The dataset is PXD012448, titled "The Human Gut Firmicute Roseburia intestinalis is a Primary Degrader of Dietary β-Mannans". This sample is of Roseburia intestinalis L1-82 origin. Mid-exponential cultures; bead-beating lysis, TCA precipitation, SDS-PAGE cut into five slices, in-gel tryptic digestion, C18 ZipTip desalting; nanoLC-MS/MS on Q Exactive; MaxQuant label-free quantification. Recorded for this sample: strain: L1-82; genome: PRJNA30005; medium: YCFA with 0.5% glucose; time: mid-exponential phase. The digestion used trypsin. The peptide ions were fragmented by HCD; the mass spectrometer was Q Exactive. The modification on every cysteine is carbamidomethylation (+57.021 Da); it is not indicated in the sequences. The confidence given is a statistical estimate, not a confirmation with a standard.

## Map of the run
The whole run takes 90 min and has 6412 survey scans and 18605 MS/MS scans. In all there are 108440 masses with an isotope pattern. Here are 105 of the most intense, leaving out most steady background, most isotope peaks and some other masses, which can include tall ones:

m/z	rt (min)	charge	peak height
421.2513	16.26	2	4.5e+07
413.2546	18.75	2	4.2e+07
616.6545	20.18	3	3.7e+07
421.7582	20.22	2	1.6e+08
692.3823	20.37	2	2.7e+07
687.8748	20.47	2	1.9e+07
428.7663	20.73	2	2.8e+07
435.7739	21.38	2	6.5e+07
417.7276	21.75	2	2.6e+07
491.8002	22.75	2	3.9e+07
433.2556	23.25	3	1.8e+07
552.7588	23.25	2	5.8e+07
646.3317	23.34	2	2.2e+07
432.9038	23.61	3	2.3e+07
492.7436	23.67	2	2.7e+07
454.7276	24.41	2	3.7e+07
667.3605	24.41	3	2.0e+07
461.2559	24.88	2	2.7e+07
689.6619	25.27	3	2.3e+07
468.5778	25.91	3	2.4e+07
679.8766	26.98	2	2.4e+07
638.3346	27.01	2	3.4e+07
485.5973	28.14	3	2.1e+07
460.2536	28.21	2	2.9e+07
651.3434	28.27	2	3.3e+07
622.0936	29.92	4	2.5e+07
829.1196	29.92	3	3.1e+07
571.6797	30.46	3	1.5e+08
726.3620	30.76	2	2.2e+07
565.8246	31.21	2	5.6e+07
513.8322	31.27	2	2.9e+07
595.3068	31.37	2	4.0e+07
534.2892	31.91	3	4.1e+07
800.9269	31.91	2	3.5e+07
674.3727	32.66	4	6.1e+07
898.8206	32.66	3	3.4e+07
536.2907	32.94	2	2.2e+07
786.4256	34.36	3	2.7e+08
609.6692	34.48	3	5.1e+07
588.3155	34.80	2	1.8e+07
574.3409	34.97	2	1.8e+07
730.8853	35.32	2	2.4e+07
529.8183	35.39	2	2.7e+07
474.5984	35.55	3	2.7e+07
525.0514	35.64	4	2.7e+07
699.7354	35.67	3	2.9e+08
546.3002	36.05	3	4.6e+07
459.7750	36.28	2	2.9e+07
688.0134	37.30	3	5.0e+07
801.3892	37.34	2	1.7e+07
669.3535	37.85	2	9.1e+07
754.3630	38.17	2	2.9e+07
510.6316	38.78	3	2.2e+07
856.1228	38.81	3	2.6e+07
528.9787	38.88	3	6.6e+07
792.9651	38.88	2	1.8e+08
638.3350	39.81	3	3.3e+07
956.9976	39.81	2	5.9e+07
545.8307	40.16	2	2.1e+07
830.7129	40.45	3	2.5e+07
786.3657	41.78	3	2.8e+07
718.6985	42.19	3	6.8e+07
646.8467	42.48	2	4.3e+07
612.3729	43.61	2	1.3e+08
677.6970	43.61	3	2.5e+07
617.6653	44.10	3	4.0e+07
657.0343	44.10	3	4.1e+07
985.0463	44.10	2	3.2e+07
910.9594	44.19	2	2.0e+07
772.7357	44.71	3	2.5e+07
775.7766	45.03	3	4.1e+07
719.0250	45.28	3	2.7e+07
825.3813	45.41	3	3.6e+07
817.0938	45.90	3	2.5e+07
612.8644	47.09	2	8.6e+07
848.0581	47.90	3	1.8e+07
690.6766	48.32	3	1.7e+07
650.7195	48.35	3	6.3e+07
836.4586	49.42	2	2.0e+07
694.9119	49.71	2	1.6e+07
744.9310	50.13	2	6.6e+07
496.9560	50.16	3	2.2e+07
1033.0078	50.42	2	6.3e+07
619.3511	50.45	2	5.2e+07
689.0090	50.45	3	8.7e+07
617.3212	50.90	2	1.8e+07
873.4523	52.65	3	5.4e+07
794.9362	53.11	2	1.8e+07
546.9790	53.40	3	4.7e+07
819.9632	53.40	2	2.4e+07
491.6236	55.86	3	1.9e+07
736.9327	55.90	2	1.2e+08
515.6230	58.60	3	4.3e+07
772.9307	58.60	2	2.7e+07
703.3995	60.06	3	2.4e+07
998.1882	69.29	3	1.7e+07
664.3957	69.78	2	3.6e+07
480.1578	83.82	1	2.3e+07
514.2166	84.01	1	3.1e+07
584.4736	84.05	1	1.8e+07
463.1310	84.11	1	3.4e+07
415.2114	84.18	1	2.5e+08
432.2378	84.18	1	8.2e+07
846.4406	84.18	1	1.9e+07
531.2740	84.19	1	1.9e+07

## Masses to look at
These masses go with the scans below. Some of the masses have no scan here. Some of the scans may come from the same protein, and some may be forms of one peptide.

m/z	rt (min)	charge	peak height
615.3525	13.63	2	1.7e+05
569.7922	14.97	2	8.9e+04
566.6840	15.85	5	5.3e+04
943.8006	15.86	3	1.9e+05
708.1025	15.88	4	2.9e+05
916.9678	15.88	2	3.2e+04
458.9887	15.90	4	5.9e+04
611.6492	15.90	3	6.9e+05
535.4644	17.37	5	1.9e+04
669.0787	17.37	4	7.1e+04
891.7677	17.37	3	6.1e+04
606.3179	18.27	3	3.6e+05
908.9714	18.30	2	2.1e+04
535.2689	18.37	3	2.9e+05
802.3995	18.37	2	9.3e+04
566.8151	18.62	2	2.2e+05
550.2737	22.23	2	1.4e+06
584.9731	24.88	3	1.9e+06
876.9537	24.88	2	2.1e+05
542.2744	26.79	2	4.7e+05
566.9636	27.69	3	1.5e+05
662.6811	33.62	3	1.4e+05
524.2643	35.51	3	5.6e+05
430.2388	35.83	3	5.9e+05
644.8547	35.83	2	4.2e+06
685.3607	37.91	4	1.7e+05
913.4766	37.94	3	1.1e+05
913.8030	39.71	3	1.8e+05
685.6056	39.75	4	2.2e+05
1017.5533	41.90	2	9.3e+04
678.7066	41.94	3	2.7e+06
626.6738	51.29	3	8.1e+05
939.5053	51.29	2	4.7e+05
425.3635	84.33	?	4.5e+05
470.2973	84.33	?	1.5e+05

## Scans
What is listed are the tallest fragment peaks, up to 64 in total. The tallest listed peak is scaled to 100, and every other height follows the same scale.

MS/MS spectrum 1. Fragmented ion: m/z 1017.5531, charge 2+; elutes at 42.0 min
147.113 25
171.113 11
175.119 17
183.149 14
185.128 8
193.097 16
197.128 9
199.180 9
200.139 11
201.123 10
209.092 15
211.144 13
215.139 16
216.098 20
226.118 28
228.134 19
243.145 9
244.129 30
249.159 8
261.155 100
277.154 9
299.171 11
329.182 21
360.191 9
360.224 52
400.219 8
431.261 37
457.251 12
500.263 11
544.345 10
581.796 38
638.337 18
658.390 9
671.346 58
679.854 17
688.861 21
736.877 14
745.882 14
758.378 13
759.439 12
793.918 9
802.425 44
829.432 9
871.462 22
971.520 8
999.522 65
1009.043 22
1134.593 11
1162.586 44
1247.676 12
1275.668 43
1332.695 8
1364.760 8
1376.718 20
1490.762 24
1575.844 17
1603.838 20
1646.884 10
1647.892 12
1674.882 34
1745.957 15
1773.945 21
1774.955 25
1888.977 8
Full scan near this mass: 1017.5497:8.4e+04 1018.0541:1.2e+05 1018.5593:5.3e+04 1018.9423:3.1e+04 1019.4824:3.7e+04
Best candidate: RGQTLDSLQYLTNLAVNK 99%
From: RNA-binding protein KhpB (khpB, C7GCL1)
Peak annotations: y1 (147.113); y2 (261.155); y3 (360.224); y4 (431.261); y5 (544.345); y6 (658.390); y7 (759.439); b6 (671.346); b7 (758.378); b8 (871.462); b9 (999.522); b9^2 (500.263); b10 (1162.586); b10^2 (581.796); b11 (1275.668); b11^2 (638.337); b12 (1376.718); b12^2 (688.861); b13 (1490.762); b13^2 (745.882); b14 (1603.838); b14^2 (802.425); b15 (1674.882); b16 (1773.945); y2-H2O (243.145); y2-NH3 (244.129); b12-H2O^2 (679.854); b13-H2O^2 (736.877); b14-NH3^2 (793.918); b15-NH3^2 (829.432); a9 (971.520); a10 (1134.593); a11 (1247.676); a14 (1575.844); a15 (1646.884); a16 (1745.957); parent-NH3^2 (1009.043); internal AV (171.113); internal LA (185.128); internal TL-H2O (197.128); internal NL-CO (200.139); internal SL (201.123); internal TL (215.139); internal TN (216.098); internal NL (228.134); internal YL-CO (249.159); internal YL (277.154); internal NLA (299.171); internal SLQ (329.182); internal GQTL (400.219); a15+i (1647.892); b16+i (1774.955)

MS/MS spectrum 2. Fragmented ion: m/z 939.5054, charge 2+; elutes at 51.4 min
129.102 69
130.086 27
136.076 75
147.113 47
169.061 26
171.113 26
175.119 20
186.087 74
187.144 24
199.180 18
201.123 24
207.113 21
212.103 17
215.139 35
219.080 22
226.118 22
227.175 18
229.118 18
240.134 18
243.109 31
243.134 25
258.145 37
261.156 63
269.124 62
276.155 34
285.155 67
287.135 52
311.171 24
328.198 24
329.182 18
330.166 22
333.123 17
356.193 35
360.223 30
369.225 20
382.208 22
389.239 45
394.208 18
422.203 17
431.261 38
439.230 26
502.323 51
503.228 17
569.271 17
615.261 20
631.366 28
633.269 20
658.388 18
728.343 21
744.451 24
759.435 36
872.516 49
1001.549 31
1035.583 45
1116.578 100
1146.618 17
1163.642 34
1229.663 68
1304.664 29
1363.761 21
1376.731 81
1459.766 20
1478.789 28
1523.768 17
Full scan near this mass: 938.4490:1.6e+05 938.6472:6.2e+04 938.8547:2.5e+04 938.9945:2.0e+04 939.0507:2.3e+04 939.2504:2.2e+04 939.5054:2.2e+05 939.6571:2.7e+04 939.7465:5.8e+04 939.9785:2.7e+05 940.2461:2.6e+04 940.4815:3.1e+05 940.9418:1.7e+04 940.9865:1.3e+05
Relative to scan 1, this peptide measures about 156.10 Da lighter. Shared peaks include scan 1's y1, y2, y3, y4, y6 and y7.
Best candidate: GQTLDSLQYLTNLAVNK 99%
From: RNA-binding protein KhpB (khpB, C7GCL1)
Peak annotations: y1 (147.113); y2 (261.156); y3 (360.223); y4 (431.261); y6 (658.388); y7 (759.435); y8 (872.516); y9 (1035.583); y10 (1163.642); y12 (1363.761); y13 (1478.789); b2 (186.087); b3 (287.135); y1-H2O (129.102); y1-NH3 (130.086); y10-NH3 (1146.618); b2-NH3 (169.061); b3-H2O (269.124); b4-H2O (382.208); internal AVN (285.155); internal SLQ-H2O (311.171); internal SLQ (329.182); internal TLD (330.166); Y immonium (136.076)

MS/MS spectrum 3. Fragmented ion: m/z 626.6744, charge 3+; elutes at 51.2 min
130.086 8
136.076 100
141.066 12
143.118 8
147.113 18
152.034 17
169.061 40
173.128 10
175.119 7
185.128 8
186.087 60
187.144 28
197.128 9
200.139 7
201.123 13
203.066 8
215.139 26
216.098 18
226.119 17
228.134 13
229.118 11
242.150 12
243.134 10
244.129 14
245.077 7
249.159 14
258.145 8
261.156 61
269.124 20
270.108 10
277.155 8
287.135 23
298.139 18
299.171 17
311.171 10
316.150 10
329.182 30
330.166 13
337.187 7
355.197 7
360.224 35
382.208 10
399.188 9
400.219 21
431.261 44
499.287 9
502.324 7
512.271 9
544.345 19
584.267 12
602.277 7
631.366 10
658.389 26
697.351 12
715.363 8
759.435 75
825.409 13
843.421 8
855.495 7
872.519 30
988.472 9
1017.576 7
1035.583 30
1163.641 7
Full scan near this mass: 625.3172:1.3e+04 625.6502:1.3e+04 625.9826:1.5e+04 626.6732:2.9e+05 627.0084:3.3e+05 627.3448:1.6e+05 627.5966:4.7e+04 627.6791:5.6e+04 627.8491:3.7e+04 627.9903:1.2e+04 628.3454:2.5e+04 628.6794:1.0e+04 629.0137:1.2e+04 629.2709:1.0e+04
The same neutral mass as scan 2, at another charge and at about the same time. Shared peaks include that scan's y2, y3, y4, y6, y7, y8, y9 and y10.
Best candidate: GQTLDSLQYLTNLAVNK 99%
From: RNA-binding protein KhpB (khpB, C7GCL1)
Peak annotations: y1 (147.113); y2 (261.156); y3 (360.224); y4 (431.261); y5 (544.345); y6 (658.389); y7 (759.435); y8 (872.519); y9 (1035.583); y10 (1163.641); b2 (186.087); b3 (287.135); b4 (400.219); b6 (602.277); b7 (715.363); b8 (843.421); y1-NH3 (130.086); y2-NH3 (244.129); y8-NH3 (855.495); y9-H2O (1017.576); b2-NH3 (169.061); b3-H2O (269.124); b3-NH3 (270.108); b4-H2O (382.208); b6-H2O (584.267); b7-H2O (697.351); b8-H2O (825.409); b9-H2O (988.472); internal SL-CO (173.128); internal LA (185.128); internal TL-CO (187.144); internal TL-H2O (197.128); internal NL-CO (200.139); internal SL (201.123); internal DS (203.066); internal TL (215.139); internal TN (216.098); internal NL (228.134); internal LD (229.118); internal LQ (242.150); internal YL-CO (249.159); internal YL (277.155); internal LDS-H2O (298.139); internal NLA (299.171); internal SLQ-H2O (311.171); internal LDS (316.150); internal SLQ (329.182); internal TLD (330.166); Y immonium (136.076)

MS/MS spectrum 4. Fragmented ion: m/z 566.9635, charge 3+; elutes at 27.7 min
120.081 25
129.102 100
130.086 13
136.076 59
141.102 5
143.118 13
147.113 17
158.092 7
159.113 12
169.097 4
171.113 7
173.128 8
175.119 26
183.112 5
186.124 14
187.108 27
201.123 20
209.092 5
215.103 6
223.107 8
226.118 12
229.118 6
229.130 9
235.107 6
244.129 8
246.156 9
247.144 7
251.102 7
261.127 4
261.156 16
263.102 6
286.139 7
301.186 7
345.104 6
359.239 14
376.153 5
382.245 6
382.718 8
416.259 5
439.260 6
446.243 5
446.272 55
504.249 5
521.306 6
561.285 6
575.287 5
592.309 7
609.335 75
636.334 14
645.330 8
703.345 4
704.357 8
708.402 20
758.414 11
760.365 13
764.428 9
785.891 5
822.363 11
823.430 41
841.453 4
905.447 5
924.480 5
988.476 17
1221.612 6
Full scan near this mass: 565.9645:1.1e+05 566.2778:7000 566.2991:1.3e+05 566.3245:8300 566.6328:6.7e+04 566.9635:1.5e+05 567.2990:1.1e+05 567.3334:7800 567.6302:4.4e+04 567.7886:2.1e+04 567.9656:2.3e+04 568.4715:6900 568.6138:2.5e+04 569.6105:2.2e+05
Best candidate: KYSVNDDIKDFLNK 99%
From: RNA-binding protein KhpB (khpB, C7GCL1)
Peak annotations: y1 (147.113); y2 (261.156); y4 (521.306); y5 (636.334); y6 (764.428); y6^2 (382.718); y7^2 (439.260); y10 (1221.612); y12^2 (704.357); y13^2 (785.891); b5 (592.309); b7 (822.363); y1-H2O (129.102); y1-NH3 (130.086); y2-NH3 (244.129); b5-NH3 (575.287); parent-NH3^3 (561.285); internal NDD (345.104); F immonium (120.081); Y immonium (136.076)
Probable co-eluting peptide: GKLM[Oxidation]EQGIDVYSLAR (3+), giving y1 (175.119); b2 (186.124); y2 (246.156); y3 (359.239); b4 (446.243); y4 (446.272); y5 (609.335); b6 (703.345); y6 (708.402); b7 (760.365); y7 (823.430); b9 (988.476)

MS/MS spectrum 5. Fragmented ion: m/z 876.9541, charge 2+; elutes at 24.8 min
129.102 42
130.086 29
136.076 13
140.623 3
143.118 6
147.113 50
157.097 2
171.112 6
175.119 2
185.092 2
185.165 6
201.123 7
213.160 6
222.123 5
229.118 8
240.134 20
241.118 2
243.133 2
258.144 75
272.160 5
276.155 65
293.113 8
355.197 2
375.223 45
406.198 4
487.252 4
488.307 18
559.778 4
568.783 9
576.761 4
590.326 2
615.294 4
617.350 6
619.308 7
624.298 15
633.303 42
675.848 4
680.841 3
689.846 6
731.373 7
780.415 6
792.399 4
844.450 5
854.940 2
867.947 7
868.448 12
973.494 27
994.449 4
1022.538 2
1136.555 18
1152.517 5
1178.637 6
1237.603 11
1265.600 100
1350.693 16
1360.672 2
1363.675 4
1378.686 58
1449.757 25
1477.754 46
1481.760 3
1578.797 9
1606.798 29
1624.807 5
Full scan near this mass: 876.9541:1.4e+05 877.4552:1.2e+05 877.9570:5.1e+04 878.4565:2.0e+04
Best candidate: LGTTSDRIEYEIVEK 99%
From: RNA-binding protein KhpB (khpB, C7GCL1)
Peak annotations: y1 (147.113); y2 (276.155); y3 (375.223); y4 (488.307); y5 (617.350); y6 (780.415); y8 (1022.538); y9 (1178.637); y12 (1481.760); b2 (171.112); b3 (272.160); b7 (731.373); b8 (844.450); b9 (973.494); b9^2 (487.252); b10 (1136.555); b10^2 (568.783); b11 (1265.600); b11^2 (633.303); b12 (1378.686); b12^2 (689.846); b13 (1477.754); b14 (1606.798); y1-H2O (129.102); y1-NH3 (130.086); y2-H2O (258.144); y11-NH3 (1363.675); b4-H2O (355.197); b10-H2O^2 (559.778); b11-H2O^2 (624.298); b12-H2O (1360.672); b12-H2O^2 (680.841); a2 (143.118); a11 (1237.603); a12 (1350.693); a13 (1449.757); a14 (1578.797); parent-H2O^2 (867.947); parent-NH3^2 (868.448); internal IV-CO (185.165); internal VE-CO (201.123); internal IV (213.160); internal VE (229.118); internal IE (243.133); internal EY (293.113); internal IEY (406.198); Y immonium (136.076)

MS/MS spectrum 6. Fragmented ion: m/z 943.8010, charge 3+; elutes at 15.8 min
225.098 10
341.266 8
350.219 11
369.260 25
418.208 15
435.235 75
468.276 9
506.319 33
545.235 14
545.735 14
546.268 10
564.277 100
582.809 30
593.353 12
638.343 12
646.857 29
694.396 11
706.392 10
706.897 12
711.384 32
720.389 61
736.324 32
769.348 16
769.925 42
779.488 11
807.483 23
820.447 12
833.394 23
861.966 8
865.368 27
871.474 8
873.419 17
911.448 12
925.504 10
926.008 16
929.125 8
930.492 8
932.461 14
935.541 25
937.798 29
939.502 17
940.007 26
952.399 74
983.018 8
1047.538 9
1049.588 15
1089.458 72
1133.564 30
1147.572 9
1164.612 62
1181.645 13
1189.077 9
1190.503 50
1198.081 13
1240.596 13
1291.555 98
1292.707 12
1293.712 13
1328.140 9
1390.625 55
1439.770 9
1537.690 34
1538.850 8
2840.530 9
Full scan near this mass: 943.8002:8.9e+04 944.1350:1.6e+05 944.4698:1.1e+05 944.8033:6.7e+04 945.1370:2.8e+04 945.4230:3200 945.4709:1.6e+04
Best candidate: RVIHSTLQNDKFVTTHSEGDEPYR 99%
From: RNA-binding protein KhpB (khpB, C7GCL1)
Peak annotations: y3 (435.235); y4 (564.277); y6 (736.324); y7 (865.368); y8 (952.399); y9 (1089.458); y9^2 (545.235); y10 (1190.503); y11 (1291.555); y12 (1390.625); y13 (1537.690); y13^2 (769.348); y14^2 (833.394); b3 (369.260); b4 (506.319); b5 (593.353); b6 (694.396); b7 (807.483); b8 (935.541); b8^2 (468.276); b9 (1049.588); b10 (1164.612); b10^2 (582.809); b11 (1292.707); b11^2 (646.857); b12 (1439.770); b12^2 (720.389); b13 (1538.850); b13^2 (769.925); b14^2 (820.447); b16^2 (939.502); b17^2 (983.018); b18^2 (1047.538); b20^2 (1133.564); b21^2 (1198.081); b23^2 (1328.140); y3-NH3 (418.208); y4-H2O (546.268); b11-NH3^2 (638.343); b12-H2O^2 (711.384); b15-H2O^2 (861.966); b16-H2O^2 (930.492); b21-H2O^2 (1189.077); a3 (341.266); a7 (779.488); parent-H2O^3 (937.798); internal HS (225.098); internal VIH (350.219); y9^2+i (545.735); b16^2+i (940.007); b11+i (1293.712)

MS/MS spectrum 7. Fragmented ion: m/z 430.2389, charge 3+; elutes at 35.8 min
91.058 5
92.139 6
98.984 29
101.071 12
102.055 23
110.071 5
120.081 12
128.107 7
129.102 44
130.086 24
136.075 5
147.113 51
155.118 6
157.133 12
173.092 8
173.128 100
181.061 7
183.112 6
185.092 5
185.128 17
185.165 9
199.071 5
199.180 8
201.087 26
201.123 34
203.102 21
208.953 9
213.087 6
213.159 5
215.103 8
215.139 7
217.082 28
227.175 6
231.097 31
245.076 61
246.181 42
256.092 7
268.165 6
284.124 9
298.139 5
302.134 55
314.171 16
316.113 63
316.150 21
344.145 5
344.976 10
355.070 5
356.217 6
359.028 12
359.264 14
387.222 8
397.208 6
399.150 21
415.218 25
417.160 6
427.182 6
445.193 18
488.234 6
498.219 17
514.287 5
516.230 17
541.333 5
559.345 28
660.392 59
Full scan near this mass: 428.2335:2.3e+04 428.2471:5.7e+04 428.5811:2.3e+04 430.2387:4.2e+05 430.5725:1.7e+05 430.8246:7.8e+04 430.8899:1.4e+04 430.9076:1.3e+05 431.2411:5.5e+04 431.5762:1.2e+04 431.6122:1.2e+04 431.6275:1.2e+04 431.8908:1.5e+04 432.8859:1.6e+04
Best candidate: TVDEAITEALVK 99%
From: RNA-binding protein KhpB (khpB, C7GCL1)
Peak annotations: y1 (147.113); y2 (246.181); y3 (359.264); y5 (559.345); y6 (660.392); b2 (201.123); b3 (316.150); b4 (445.193); b5 (516.230); y1-H2O (129.102); y1-NH3 (130.086); y5-H2O (541.333); b2-H2O (183.112); b3-H2O (298.139); b4-H2O (427.182); b5-H2O (498.219); a2 (173.128); a5 (488.234); internal TEA-H2O (284.124); internal TEA (302.134); internal EAI (314.171); internal DEA (316.113); internal VDE (344.145); internal EAIT (415.218); E immonium (102.055)

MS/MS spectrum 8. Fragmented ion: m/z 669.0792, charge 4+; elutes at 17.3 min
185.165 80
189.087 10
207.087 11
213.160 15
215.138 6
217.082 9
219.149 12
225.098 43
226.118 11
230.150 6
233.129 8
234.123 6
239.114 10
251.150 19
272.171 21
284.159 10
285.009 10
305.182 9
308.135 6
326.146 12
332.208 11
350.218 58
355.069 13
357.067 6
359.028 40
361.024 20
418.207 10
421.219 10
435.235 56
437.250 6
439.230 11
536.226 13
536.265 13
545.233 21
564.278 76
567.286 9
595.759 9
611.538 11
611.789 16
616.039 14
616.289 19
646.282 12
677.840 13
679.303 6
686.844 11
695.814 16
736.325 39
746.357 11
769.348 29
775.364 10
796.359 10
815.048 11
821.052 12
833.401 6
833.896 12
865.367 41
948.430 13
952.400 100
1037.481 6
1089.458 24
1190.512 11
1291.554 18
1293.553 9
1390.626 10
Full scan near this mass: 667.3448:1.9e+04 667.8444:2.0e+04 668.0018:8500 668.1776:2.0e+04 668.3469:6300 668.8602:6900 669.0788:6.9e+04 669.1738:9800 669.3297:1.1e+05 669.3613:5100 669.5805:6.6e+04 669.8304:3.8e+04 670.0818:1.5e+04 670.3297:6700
Relative to scan 6, the neutral mass is about 156.09 Da lighter. The peaks in common include that scan's y8, y9, y9^2, y10, y11, y12, y13^2 and y14^2. Shifted by that mass: that scan's b3 to 213.160 (b2 here), b4 to 350.218 (b3 here), b5 to 437.250 (b4 here).
Best candidate: VIHSTLQNDKFVTTHSEGDEPYR 99%
From: RNA-binding protein KhpB (khpB, C7GCL1)
Peak annotations: y3 (435.235); y4 (564.278); y5 (679.303); y6 (736.325); y7 (865.367); y8 (952.400); y9 (1089.458); y9^2 (545.233); y10 (1190.512); y10^2 (595.759); y11 (1291.554); y11^2 (646.282); y12 (1390.626); y12^2 (695.814); y13^2 (769.348); y14^2 (833.401); y19^3 (746.357); y20^3 (775.364); y21^3 (821.052); y21^4 (616.039); b2 (213.160); b3 (350.218); b4 (437.250); y3-NH3 (418.207); y9-H2O^2 (536.226); b3-H2O (332.208); a2 (185.165); internal ST (189.087); internal HS-H2O (207.087); internal TL (215.138); internal SE (217.082); internal HS (225.098); internal TH (239.114); internal IH (251.150); internal HST-H2O (308.135); internal HST (326.146); internal IHST (439.230); y21^4+i (616.289)

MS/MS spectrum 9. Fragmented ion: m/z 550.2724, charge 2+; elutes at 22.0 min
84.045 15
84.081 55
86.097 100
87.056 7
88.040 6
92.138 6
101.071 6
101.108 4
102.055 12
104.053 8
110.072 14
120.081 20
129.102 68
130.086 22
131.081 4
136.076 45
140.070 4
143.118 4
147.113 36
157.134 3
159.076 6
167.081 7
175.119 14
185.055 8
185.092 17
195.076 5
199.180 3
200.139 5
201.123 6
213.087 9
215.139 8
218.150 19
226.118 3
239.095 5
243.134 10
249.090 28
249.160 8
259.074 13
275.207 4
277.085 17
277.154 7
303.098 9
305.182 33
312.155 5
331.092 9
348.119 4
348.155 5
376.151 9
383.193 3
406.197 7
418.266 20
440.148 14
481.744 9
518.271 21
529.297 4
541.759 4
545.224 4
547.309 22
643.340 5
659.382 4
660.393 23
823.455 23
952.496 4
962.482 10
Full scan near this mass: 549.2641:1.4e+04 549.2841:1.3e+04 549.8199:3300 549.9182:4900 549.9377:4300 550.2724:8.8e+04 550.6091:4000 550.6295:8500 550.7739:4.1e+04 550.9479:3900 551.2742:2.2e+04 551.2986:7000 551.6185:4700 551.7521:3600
Best candidate: M[Oxidation]EYIEISAK 99%
From: RNA-binding protein KhpB (khpB, C7GCL1)
Peak annotations: y1 (147.113); y2 (218.150); y3 (305.182); y4 (418.266); y5 (547.309); y6 (660.393); y7 (823.455); y8 (952.496); b2 (277.085); b3 (440.148); y1-H2O (129.102); y1-NH3 (130.086); y2-H2O (200.139); y2-NH3 (201.123); y5-H2O (529.297); b2-CH4SO (213.087); b2-H2O (259.074); b3-CH4SO (376.151); a2 (249.090); parent-CH4SO^2 (518.271); parent-NH3^2 (541.759); internal SA-CO (131.081); internal SA (159.076); internal IE-CO (215.139); internal IE (243.134); internal YI-CO (249.160); internal YI (277.154); internal EYI (406.197); E-H2O immonium (84.045); K-NH3 immonium (84.081); L/I immonium (86.097); K immonium (101.108); E immonium (102.055); M immonium (104.053); Y immonium (136.076)

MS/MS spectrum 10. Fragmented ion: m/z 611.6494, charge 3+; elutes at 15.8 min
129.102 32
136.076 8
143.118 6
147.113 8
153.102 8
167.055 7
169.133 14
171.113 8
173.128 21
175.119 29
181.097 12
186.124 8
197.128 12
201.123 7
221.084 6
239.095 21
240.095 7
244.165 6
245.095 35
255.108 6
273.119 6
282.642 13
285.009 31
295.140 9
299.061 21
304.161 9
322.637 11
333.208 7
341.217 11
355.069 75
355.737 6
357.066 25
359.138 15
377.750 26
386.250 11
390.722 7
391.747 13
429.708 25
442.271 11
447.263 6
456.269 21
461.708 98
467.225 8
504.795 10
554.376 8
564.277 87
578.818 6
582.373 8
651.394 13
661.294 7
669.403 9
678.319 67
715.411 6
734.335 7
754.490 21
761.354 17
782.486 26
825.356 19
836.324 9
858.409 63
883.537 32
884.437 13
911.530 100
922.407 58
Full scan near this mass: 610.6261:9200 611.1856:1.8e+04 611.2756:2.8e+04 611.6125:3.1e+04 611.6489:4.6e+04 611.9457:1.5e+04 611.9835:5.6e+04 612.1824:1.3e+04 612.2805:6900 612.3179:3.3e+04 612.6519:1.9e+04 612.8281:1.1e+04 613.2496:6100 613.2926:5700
Best candidate: TKRPVSLEPM[Oxidation]NPYER 99%
From: RNA-binding protein KhpB (khpB, C7GCL1)
Peak annotations: y1 (175.119); y2 (304.161); y3 (467.225); y4 (564.277); y4^2 (282.642); y5 (678.319); y6 (825.356); y7 (922.407); y7^2 (461.708); b3 (386.250); b5 (582.373); b6 (669.403); b7 (782.486); b7^2 (391.747); b8 (911.530); b8^2 (456.269); b9^2 (504.795); y5-NH3 (661.294); y6-CH4SO (761.354); y7-CH4SO (858.409); y7-CH4SO^2 (429.708); b6-H2O (651.394); b8-H2O^2 (447.263); a5 (554.376); a7 (754.490); a8 (883.537); internal PV-CO (169.133); internal SL-CO (173.128); internal PV (197.128); internal SL (201.123); internal PM[Oxidation] (245.095); internal PM[Oxidation]N (359.138); Y immonium (136.076)

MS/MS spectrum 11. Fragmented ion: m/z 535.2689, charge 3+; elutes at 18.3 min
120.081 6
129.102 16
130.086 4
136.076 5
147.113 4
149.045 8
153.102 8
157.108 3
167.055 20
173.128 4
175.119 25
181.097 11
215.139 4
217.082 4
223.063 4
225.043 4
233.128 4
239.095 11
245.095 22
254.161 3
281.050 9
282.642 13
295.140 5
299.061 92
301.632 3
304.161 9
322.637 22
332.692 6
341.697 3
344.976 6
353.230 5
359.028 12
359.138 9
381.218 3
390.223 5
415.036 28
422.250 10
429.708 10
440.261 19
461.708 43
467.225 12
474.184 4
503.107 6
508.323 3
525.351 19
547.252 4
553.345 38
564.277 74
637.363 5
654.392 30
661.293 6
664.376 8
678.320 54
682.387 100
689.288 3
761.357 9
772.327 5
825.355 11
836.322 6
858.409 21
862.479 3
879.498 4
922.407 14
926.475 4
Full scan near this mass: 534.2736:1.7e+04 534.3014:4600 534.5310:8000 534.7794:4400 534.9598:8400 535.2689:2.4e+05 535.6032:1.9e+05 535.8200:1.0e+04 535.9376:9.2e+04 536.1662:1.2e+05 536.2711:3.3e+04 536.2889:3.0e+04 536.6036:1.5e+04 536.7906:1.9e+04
Relative to scan 10, the neutral mass is about 229.14 Da lighter. The peaks in common include scan 10's y2, y3, y4, y4^2, y5, y6, y7 and y7^2. Shifted by that mass, divided by the ion's charge: scan 10's b5 to 353.230 (b3 here), b6 to 440.261 (b4 here), b7 to 553.345 (b5 here), b8 to 682.387 (b6 here), b8^2 to 341.697 (b6^2 here).
Best candidate: RPVSLEPM[Oxidation]NPYER 99%
From: RNA-binding protein KhpB (khpB, C7GCL1)
Peak annotations: y1 (175.119); y2 (304.161); y3 (467.225); y4 (564.277); y4^2 (282.642); y5 (678.320); y6 (825.355); y7 (922.407); y7^2 (461.708); b2 (254.161); b3 (353.230); b4 (440.261); b5 (553.345); b6 (682.387); b6^2 (341.697); b7^2 (390.223); b8 (926.475); y1-H2O (157.108); y4-NH3 (547.252); y5-NH3 (661.293); y6-CH4SO (761.357); y7-CH4SO (858.409); y7-CH4SO^2 (429.708); b4-H2O (422.250); b6-H2O (664.376); b6-H2O^2 (332.692); b7-H2O^2 (381.218); b8-CH4SO (862.479); a5 (525.351); a6 (654.392); internal PM[Oxidation] (245.095); internal PM[Oxidation]N (359.138); Y immonium (136.076)

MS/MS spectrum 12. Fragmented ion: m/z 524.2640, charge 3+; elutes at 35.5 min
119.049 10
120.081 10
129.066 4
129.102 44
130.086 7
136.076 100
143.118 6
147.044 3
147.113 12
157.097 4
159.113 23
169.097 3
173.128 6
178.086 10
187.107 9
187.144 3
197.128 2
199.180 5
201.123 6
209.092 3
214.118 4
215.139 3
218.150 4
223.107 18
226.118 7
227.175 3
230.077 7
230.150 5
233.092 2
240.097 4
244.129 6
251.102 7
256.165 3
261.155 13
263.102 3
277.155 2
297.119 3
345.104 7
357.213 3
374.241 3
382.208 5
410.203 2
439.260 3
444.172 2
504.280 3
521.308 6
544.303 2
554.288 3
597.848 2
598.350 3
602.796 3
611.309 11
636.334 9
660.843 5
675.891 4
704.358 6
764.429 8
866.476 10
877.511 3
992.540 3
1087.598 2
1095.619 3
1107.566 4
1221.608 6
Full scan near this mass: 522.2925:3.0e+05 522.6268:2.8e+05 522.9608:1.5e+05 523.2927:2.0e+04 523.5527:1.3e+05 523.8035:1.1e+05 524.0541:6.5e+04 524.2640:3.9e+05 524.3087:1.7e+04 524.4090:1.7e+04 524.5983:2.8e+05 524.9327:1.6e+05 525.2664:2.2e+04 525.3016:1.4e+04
Compared with scan 4, this peptide measures about 128.10 Da lighter. Recurring here: scan 4's y1, y2, y4, y5, y6, y7^2, y10 and y12^2.
Best candidate: YSVNDDIKDFLNK 99%
From: RNA-binding protein KhpB (khpB, C7GCL1)
Peak annotations: y1 (147.113); y2 (261.155); y3 (374.241); y4 (521.308); y5 (636.334); y6 (764.429); y7 (877.511); y7^2 (439.260); y8 (992.540); y9 (1107.566); y9^2 (554.288); y10 (1221.608); y10^2 (611.309); y11^2 (660.843); y12^2 (704.358); b2 (251.102); y1-H2O (129.102); y1-NH3 (130.086); y2-NH3 (244.129); y3-NH3 (357.213); y4-NH3 (504.280); y10-NH3^2 (602.796); b2-H2O (233.092); a2 (223.107); internal SV-CO (159.113); internal SV-H2O (169.097); internal SV (187.107); internal VN (214.118); internal ND (230.077); internal DF (263.102); internal NDD (345.104); internal VNDD (444.172); F immonium (120.081); Y immonium (136.076)

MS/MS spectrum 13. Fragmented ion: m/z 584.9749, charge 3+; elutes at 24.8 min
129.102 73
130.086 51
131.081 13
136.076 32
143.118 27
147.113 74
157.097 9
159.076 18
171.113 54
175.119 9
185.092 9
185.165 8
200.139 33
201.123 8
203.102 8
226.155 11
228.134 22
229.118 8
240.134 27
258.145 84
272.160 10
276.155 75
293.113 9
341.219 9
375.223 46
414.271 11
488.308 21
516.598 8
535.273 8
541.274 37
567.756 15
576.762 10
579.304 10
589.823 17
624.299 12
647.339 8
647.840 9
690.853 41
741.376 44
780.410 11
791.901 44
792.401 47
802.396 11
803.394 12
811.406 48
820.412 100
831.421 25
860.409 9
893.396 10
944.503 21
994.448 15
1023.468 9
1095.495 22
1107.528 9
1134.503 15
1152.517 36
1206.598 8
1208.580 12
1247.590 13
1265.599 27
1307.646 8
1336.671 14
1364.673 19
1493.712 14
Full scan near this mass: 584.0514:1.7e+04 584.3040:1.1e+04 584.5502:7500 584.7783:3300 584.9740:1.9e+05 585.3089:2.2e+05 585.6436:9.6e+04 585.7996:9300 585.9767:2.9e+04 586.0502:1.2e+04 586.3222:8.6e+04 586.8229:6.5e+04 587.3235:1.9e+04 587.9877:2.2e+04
Same neutral mass as scan 5, at another charge and at about the same time. The peaks in common include that scan's b2, b3, b11, y1, y2, y3, y4 and y6.
Best candidate: LGTTSDRIEYEIVEK 99%
From: RNA-binding protein KhpB (khpB, C7GCL1)
Peak annotations: y1 (147.113); y2 (276.155); y3 (375.223); y4 (488.308); y6 (780.410); y9^2 (589.823); y10^2 (647.339); y11^2 (690.853); y12^2 (741.376); y13^2 (791.901); y14^2 (820.412); b2 (171.113); b3 (272.160); b11 (1265.599); y1-H2O (129.102); y1-NH3 (130.086); y2-H2O (258.145); y14-H2O^2 (811.406); b11-H2O (1247.590); b11-H2O^2 (624.299); a2 (143.118); internal GT-CO (131.081); internal GT (159.076); internal TT-H2O (185.092); internal VE-CO (201.123); internal TT (203.102); internal VE (229.118); internal EY (293.113); Y immonium (136.076); y10^2+i (647.840); y13^2+i (792.401)

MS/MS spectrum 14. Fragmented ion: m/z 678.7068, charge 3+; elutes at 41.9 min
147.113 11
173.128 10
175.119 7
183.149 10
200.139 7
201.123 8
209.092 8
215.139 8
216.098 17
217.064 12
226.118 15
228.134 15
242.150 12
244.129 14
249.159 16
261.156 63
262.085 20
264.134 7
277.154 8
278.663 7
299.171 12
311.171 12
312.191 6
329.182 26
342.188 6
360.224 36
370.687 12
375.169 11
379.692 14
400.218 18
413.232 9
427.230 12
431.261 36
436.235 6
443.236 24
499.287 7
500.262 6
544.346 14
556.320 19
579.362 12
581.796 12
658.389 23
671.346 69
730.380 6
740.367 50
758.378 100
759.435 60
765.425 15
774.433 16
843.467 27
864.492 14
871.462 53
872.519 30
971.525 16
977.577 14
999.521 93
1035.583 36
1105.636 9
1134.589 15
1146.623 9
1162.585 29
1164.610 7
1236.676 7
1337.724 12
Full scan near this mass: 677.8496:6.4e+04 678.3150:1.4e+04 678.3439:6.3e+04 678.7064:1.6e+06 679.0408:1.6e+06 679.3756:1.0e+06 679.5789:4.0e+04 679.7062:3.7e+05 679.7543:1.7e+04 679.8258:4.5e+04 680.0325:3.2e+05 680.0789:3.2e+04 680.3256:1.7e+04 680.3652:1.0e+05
The same neutral mass as scan 1, at another charge and at about the same time. Recurring here: that scan's b10^2, y1, y2, y3, y4, y5, y6 and y7.
Best candidate: RGQTLDSLQYLTNLAVNK 99%
From: RNA-binding protein KhpB (khpB, C7GCL1)
Peak annotations: y1 (147.113); y2 (261.156); y3 (360.224); y4 (431.261); y5 (544.346); y6 (658.389); y7 (759.435); y8 (872.519); y9 (1035.583); b3 (342.188); b4 (443.236); b5 (556.320); b5^2 (278.663); b6 (671.346); b7 (758.378); b7^2 (379.692); b8 (871.462); b8^2 (436.235); b9 (999.521); b9^2 (500.262); b10 (1162.585); b10^2 (581.796); y2-NH3 (244.129); y10-NH3 (1146.623); b7-H2O (740.367); b7-H2O^2 (370.687); b8-H2O^2 (427.230); a7 (730.380); a8 (843.467); a9 (971.525); a10 (1134.589); internal SL-CO (173.128); internal NL-CO (200.139); internal SL (201.123); internal TL (215.139); internal TN (216.098); internal NL (228.134); internal LQ (242.150); internal YL-CO (249.159); internal YL (277.154); internal NLA (299.171); internal SLQ-H2O (311.171); internal SLQ (329.182); internal GQTL (400.218)
Probable co-eluting peptide: M[Oxidation]NLNPITMQLVADKYIR (3+), giving y1 (175.119); b2 (262.085); b3 (375.169); y4 (579.362); y6 (765.425); y7 (864.492); y8 (977.577); y9 (1105.636); y10 (1236.676); y11 (1337.724)

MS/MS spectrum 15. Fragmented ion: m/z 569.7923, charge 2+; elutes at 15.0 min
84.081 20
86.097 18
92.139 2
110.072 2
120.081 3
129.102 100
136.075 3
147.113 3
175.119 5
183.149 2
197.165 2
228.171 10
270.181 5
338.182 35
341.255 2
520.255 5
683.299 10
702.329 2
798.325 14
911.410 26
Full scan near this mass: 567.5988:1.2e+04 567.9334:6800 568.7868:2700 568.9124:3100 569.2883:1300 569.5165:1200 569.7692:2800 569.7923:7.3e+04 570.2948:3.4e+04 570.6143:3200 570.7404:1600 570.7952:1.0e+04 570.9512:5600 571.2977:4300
Best candidate: VKIDTEDYR 99%
From: RNA-binding protein KhpB (khpB, C7GCL1)
Peak annotations: y1 (175.119); y2 (338.182); y5 (683.299); y6 (798.325); y7 (911.410); y8^2 (520.255); b2 (228.171); b3 (341.255); K-NH3 immonium (84.081); L/I immonium (86.097); Y immonium (136.075)

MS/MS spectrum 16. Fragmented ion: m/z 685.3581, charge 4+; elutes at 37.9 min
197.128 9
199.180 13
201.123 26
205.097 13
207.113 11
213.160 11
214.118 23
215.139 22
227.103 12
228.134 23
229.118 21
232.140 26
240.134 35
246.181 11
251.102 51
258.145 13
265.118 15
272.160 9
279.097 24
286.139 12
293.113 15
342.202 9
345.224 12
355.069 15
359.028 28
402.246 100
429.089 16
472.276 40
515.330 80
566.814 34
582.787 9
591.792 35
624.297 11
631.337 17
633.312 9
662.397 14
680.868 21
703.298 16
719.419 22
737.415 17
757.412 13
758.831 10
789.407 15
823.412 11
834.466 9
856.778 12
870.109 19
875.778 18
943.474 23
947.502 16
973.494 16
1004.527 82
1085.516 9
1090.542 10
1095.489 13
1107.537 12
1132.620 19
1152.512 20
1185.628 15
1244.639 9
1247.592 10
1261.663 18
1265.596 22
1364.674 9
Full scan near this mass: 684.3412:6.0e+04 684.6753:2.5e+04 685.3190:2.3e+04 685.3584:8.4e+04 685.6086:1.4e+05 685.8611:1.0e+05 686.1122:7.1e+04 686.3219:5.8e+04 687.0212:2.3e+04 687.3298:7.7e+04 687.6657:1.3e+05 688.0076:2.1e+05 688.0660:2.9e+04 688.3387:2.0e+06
Relative to scan 13, this peptide measures about 985.50 Da heavier. Recurring here: scan 13's b3 and b11. Moved by the same mass: scan 13's y1 to 1132.620 (y11 here), y2 to 1261.663 (y12 here).
Best candidate: LGTTSDRIEYEIVEKGNNGFLGIGR 99%
From: RNA-binding protein KhpB (khpB, C7GCL1)
Peak annotations: y2 (232.140); y3 (345.224); y4 (402.246); y5 (515.330); y6 (662.397); y7 (719.419); y9 (947.502); y10 (1004.527); y11 (1132.620); y11^2 (566.814); y12 (1261.663); y12^2 (631.337); y13^2 (680.868); y14^2 (737.415); y21^3 (789.407); y23^3 (856.778); y24^3 (875.778); b3 (272.160); b9 (973.494); b11 (1265.596); y12-NH3 (1244.639); b11-H2O (1247.592); b11-H2O^2 (624.297); internal VE-CO (201.123); internal GF (205.097); internal IV (213.160); internal GIG (228.134); internal VE (229.118); internal EK-H2O (240.134); internal EK (258.145); internal EY-CO (265.118); internal EY (293.113); internal EIV (342.202)

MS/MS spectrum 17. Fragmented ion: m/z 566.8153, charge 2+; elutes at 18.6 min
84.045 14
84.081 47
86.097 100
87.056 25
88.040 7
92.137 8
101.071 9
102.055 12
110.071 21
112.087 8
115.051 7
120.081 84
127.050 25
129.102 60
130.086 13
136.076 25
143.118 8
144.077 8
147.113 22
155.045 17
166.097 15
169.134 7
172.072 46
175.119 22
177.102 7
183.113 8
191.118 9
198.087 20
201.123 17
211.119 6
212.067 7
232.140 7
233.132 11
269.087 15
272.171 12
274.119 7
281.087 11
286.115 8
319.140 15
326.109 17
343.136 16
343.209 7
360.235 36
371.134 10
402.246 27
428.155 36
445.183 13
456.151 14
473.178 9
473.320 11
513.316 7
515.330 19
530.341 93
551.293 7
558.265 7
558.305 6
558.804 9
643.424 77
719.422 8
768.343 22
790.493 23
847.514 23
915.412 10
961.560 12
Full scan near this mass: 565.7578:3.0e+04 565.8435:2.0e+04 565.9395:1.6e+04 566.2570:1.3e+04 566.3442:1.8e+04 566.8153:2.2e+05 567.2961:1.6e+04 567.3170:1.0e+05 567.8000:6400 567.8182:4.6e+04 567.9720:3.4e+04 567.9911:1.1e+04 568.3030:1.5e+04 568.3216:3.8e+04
Best candidate: GNNGFLGIGRK 99%
From: RNA-binding protein KhpB (khpB, C7GCL1)
Peak annotations: y1 (147.113); y3 (360.235); y4 (473.320); y5 (530.341); y6 (643.424); y7 (790.493); y8 (847.514); y9 (961.560); b2 (172.072); b3 (286.115); b4 (343.136); y1-H2O (129.102); y1-NH3 (130.086); y3-NH3 (343.209); y5-NH3 (513.316); b2-NH3 (155.045); b3-NH3 (269.087); b4-NH3 (326.109); b5-NH3 (473.178); a2 (144.077); parent-NH3^2 (558.305); internal NGF (319.140); K-NH3 immonium (84.081); L/I immonium (86.097); N immonium (87.056); R-NH3 immonium (112.087); F immonium (120.081); parent-NH3^2+i (558.804)

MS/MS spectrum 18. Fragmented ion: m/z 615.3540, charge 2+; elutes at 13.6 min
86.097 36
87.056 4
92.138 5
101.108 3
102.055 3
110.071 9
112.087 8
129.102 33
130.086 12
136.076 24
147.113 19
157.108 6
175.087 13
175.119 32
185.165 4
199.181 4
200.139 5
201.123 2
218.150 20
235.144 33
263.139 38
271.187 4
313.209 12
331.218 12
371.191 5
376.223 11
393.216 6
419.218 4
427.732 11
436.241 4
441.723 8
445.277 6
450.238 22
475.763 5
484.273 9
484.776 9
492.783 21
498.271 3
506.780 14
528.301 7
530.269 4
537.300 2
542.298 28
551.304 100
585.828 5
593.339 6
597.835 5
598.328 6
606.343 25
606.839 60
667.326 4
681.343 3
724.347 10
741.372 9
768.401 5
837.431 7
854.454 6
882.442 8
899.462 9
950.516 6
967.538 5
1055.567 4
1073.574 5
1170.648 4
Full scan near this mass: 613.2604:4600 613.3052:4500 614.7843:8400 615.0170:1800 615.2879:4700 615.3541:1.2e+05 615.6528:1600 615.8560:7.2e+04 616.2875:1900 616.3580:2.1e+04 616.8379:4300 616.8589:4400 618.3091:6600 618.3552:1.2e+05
Best candidate: RRETLENLAK 99%
From: RNA-binding protein KhpB (khpB, C7GCL1)
Peak annotations: y1 (147.113); y2 (218.150); y4 (445.277); y9^2 (537.300); b2 (313.209); b6^2 (393.216); b7 (899.462); b7^2 (450.238); b8^2 (506.780); b9^2 (542.298); y1-H2O (129.102); y1-NH3 (130.086); y2-H2O (200.139); y2-NH3 (201.123); y9-H2O^2 (528.301); b6-NH3 (768.401); b7-NH3 (882.442); b7-NH3^2 (441.723); b8-NH3^2 (498.271); parent-H2O^2 (606.343); parent-NH3^2 (606.839); L/I immonium (86.097); N immonium (87.056); K immonium (101.108); E immonium (102.055); R-NH3 immonium (112.087)

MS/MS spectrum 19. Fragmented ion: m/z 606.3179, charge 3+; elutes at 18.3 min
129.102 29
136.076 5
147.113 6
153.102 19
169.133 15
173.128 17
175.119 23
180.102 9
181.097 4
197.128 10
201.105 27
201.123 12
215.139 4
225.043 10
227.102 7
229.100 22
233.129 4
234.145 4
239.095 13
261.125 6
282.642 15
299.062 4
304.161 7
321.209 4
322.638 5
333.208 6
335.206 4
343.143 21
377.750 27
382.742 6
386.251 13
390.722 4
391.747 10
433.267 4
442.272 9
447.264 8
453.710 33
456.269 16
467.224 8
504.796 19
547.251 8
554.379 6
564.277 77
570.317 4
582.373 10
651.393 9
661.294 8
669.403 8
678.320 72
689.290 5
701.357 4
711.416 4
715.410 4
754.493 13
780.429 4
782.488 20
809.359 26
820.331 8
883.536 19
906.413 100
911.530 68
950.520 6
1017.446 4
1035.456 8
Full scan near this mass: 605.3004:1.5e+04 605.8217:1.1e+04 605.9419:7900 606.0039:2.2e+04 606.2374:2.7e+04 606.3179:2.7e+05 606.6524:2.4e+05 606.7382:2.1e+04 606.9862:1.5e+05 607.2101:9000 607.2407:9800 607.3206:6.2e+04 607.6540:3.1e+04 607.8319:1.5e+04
Compared with scan 10, this peptide measures about 15.99 Da lighter. The peaks in common include that scan's b8^2, b9^2, y1, y2, y3, y4, y4^2 and y5. Moved by the same mass, divided by the ion's charge: scan 10's y6 to 809.359, y7 to 906.413, y7^2 to 453.710.
Best candidate: TKRPVSLEPMNPYER 99%
From: RNA-binding protein KhpB (khpB, C7GCL1)
Peak annotations: y1 (175.119); y2 (304.161); y3 (467.224); y4 (564.277); y4^2 (282.642); y5 (678.320); y6 (809.359); y7 (906.413); y7^2 (453.710); y8 (1035.456); b3 (386.251); b5 (582.373); b6 (669.403); b6^2 (335.206); b7 (782.488); b7^2 (391.747); b8 (911.530); b8^2 (456.269); b9^2 (504.796); b10^2 (570.317); y4-NH3 (547.251); y5-NH3 (661.294); y8-H2O (1017.446); b6-H2O (651.393); b7-H2O^2 (382.742); b8-H2O^2 (447.264); a5 (554.379); a7 (754.493); a8 (883.536); internal PV-CO (169.133); internal SL-CO (173.128); internal PV (197.128); internal PM-CO (201.105); internal SL (201.123); internal EP (227.102); internal PM (229.100); internal PY-CO (233.129); internal PY (261.125); internal PMN (343.143); Y immonium (136.076)

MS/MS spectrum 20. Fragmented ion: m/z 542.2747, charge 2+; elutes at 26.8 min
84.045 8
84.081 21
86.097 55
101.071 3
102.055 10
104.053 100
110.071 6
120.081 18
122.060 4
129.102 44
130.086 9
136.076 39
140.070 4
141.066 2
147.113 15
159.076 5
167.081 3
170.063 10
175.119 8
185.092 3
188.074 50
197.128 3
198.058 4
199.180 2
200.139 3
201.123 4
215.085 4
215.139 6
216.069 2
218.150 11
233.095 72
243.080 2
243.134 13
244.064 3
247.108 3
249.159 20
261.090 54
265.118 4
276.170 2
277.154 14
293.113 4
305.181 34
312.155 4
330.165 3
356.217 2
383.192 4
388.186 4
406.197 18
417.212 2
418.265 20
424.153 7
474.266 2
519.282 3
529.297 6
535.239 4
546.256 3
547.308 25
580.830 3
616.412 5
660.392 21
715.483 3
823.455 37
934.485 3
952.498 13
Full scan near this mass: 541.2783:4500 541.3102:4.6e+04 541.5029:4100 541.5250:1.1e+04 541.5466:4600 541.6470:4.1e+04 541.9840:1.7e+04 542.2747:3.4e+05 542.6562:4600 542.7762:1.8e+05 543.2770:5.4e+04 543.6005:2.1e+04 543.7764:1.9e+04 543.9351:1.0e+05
Relative to scan 9, this peptide measures about 16.00 Da lighter. Recurring here: that scan's y1, y2, y3, y4, y5, y6, y7 and y8. Moved by the same mass: scan 9's b2 to 261.090, b3 to 424.153.
Best candidate: MEYIEISAK 99%
From: RNA-binding protein KhpB (khpB, C7GCL1)
Peak annotations: y1 (147.113); y2 (218.150); y3 (305.181); y4 (418.265); y5 (547.308); y6 (660.392); y7 (823.455); y8 (952.498); b2 (261.090); b3 (424.153); y1-H2O (129.102); y1-NH3 (130.086); y2-H2O (200.139); y2-NH3 (201.123); y5-H2O (529.297); y8-H2O (934.485); b2-H2O (243.080); a2 (233.095); internal SA-H2O (141.066); internal SA (159.076); internal IE-CO (215.139); internal IE (243.134); internal YI-CO (249.159); internal EY-CO (265.118); internal YI (277.154); internal EY (293.113); internal EIS-H2O (312.155); internal EIS (330.165); internal IEI (356.217); internal EYI-H2O (388.186); internal EYI (406.197); internal YIEI (519.282); internal EYIE (535.239); E-H2O immonium (84.045); K-NH3 immonium (84.081); L/I immonium (86.097); E immonium (102.055); M immonium (104.053); Y immonium (136.076)

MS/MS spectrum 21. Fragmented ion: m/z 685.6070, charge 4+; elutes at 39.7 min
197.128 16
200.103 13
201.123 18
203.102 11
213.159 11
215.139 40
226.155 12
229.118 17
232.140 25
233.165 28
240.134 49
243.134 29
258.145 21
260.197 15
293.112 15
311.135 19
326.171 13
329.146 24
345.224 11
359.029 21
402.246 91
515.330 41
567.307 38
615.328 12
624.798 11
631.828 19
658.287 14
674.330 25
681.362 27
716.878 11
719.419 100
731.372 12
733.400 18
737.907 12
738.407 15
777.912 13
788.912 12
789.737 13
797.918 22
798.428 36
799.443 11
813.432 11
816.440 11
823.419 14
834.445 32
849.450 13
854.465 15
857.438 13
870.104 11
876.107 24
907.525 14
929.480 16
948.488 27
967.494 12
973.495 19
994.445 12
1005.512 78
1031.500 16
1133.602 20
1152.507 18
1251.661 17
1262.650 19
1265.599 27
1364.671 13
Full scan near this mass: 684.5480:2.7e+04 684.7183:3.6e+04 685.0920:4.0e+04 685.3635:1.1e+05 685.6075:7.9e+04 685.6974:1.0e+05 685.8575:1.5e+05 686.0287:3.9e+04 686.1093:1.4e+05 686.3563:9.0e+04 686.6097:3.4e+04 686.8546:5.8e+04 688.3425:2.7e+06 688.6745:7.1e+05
Compared with scan 16, the neutral mass is about 1.00 Da heavier. The peaks in common include scan 16's b9, b11, y2, y3, y4, y5 and y7. Shifted by that mass, divided by the ion's charge: scan 16's y9 to 948.488, y10 to 1005.512, y11 to 1133.602, y11^2 to 567.307, y12 to 1262.650.
Best candidate: LGTTSDRIEYEIVEKGNN[Deamidated]GFLGIGR 98%
From: RNA-binding protein KhpB (khpB, C7GCL1)
Peak annotations: y2 (232.140); y3 (345.224); y4 (402.246); y5 (515.330); y7 (719.419); y8 (834.445); y9 (948.488); y10 (1005.512); y11 (1133.602); y11^2 (567.307); y12 (1262.650); y12^2 (631.828); y13^2 (681.362); y14^2 (737.907); y21^3 (789.737); y22^3 (823.419); y24^3 (876.107); b7 (731.372); b9 (973.495); b11 (1265.599); b18^3 (674.330); internal VE-CO (201.123); internal TT (203.102); internal IV (213.159); internal IE-CO (215.139); internal VE (229.118); internal EK-H2O (240.134); internal IE (243.134); internal EK (258.145); internal EY (293.112); y14^2+i (738.407)

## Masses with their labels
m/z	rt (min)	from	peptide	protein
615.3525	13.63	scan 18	RRETLENLAK	khpB
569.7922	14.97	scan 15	VKIDTEDYR	khpB
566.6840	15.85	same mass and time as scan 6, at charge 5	RVIHSTLQNDKFVTTHSEGDEPYR	khpB
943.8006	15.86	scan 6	RVIHSTLQNDKFVTTHSEGDEPYR	khpB
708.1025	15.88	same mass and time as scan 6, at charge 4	RVIHSTLQNDKFVTTHSEGDEPYR	khpB
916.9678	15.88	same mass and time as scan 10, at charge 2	TKRPVSLEPM[Oxidation]NPYER	khpB
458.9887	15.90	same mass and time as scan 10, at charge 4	TKRPVSLEPM[Oxidation]NPYER	khpB
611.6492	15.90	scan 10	TKRPVSLEPM[Oxidation]NPYER	khpB
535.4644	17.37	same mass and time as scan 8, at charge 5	VIHSTLQNDKFVTTHSEGDEPYR	khpB
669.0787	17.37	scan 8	VIHSTLQNDKFVTTHSEGDEPYR	khpB
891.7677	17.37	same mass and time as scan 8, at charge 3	VIHSTLQNDKFVTTHSEGDEPYR	khpB
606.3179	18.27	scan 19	TKRPVSLEPMNPYER	khpB
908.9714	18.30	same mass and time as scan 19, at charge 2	TKRPVSLEPMNPYER	khpB
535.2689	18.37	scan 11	RPVSLEPM[Oxidation]NPYER	khpB
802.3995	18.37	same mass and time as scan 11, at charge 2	RPVSLEPM[Oxidation]NPYER	khpB
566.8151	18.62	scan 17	GNNGFLGIGRK	khpB
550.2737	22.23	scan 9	M[Oxidation]EYIEISAK	khpB
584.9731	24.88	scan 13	LGTTSDRIEYEIVEK	khpB
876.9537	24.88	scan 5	LGTTSDRIEYEIVEK	khpB
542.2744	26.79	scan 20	MEYIEISAK	khpB
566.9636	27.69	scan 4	KYSVNDDIKDFLNK	khpB
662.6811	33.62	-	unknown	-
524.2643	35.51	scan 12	YSVNDDIKDFLNK	khpB
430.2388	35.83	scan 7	TVDEAITEALVK	khpB
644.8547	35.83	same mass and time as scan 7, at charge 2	TVDEAITEALVK	khpB
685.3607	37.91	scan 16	LGTTSDRIEYEIVEKGNNGFLGIGR	khpB
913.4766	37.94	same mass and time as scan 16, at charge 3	LGTTSDRIEYEIVEKGNNGFLGIGR	khpB
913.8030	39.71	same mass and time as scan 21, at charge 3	LGTTSDRIEYEIVEKGNN[Deamidated]GFLGIGR	khpB
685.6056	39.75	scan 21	LGTTSDRIEYEIVEKGNN[Deamidated]GFLGIGR	khpB
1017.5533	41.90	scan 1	RGQTLDSLQYLTNLAVNK	khpB
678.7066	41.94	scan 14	RGQTLDSLQYLTNLAVNK	khpB
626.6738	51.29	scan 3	GQTLDSLQYLTNLAVNK	khpB
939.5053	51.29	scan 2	GQTLDSLQYLTNLAVNK	khpB
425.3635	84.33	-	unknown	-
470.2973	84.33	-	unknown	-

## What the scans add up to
- Scans 1, 2, 3, 4, 5, 6, 7, 8, 9, 10, 11, 12, 13, 14, 15, 16, 17, 18, 19, 20 and 21: 15 peptides of RNA-binding protein KhpB (khpB, C7GCL1). These scans cover residues 1-47, 56-69, 107-124, 132-140, 143-152 and 161-199 of its 208 residues.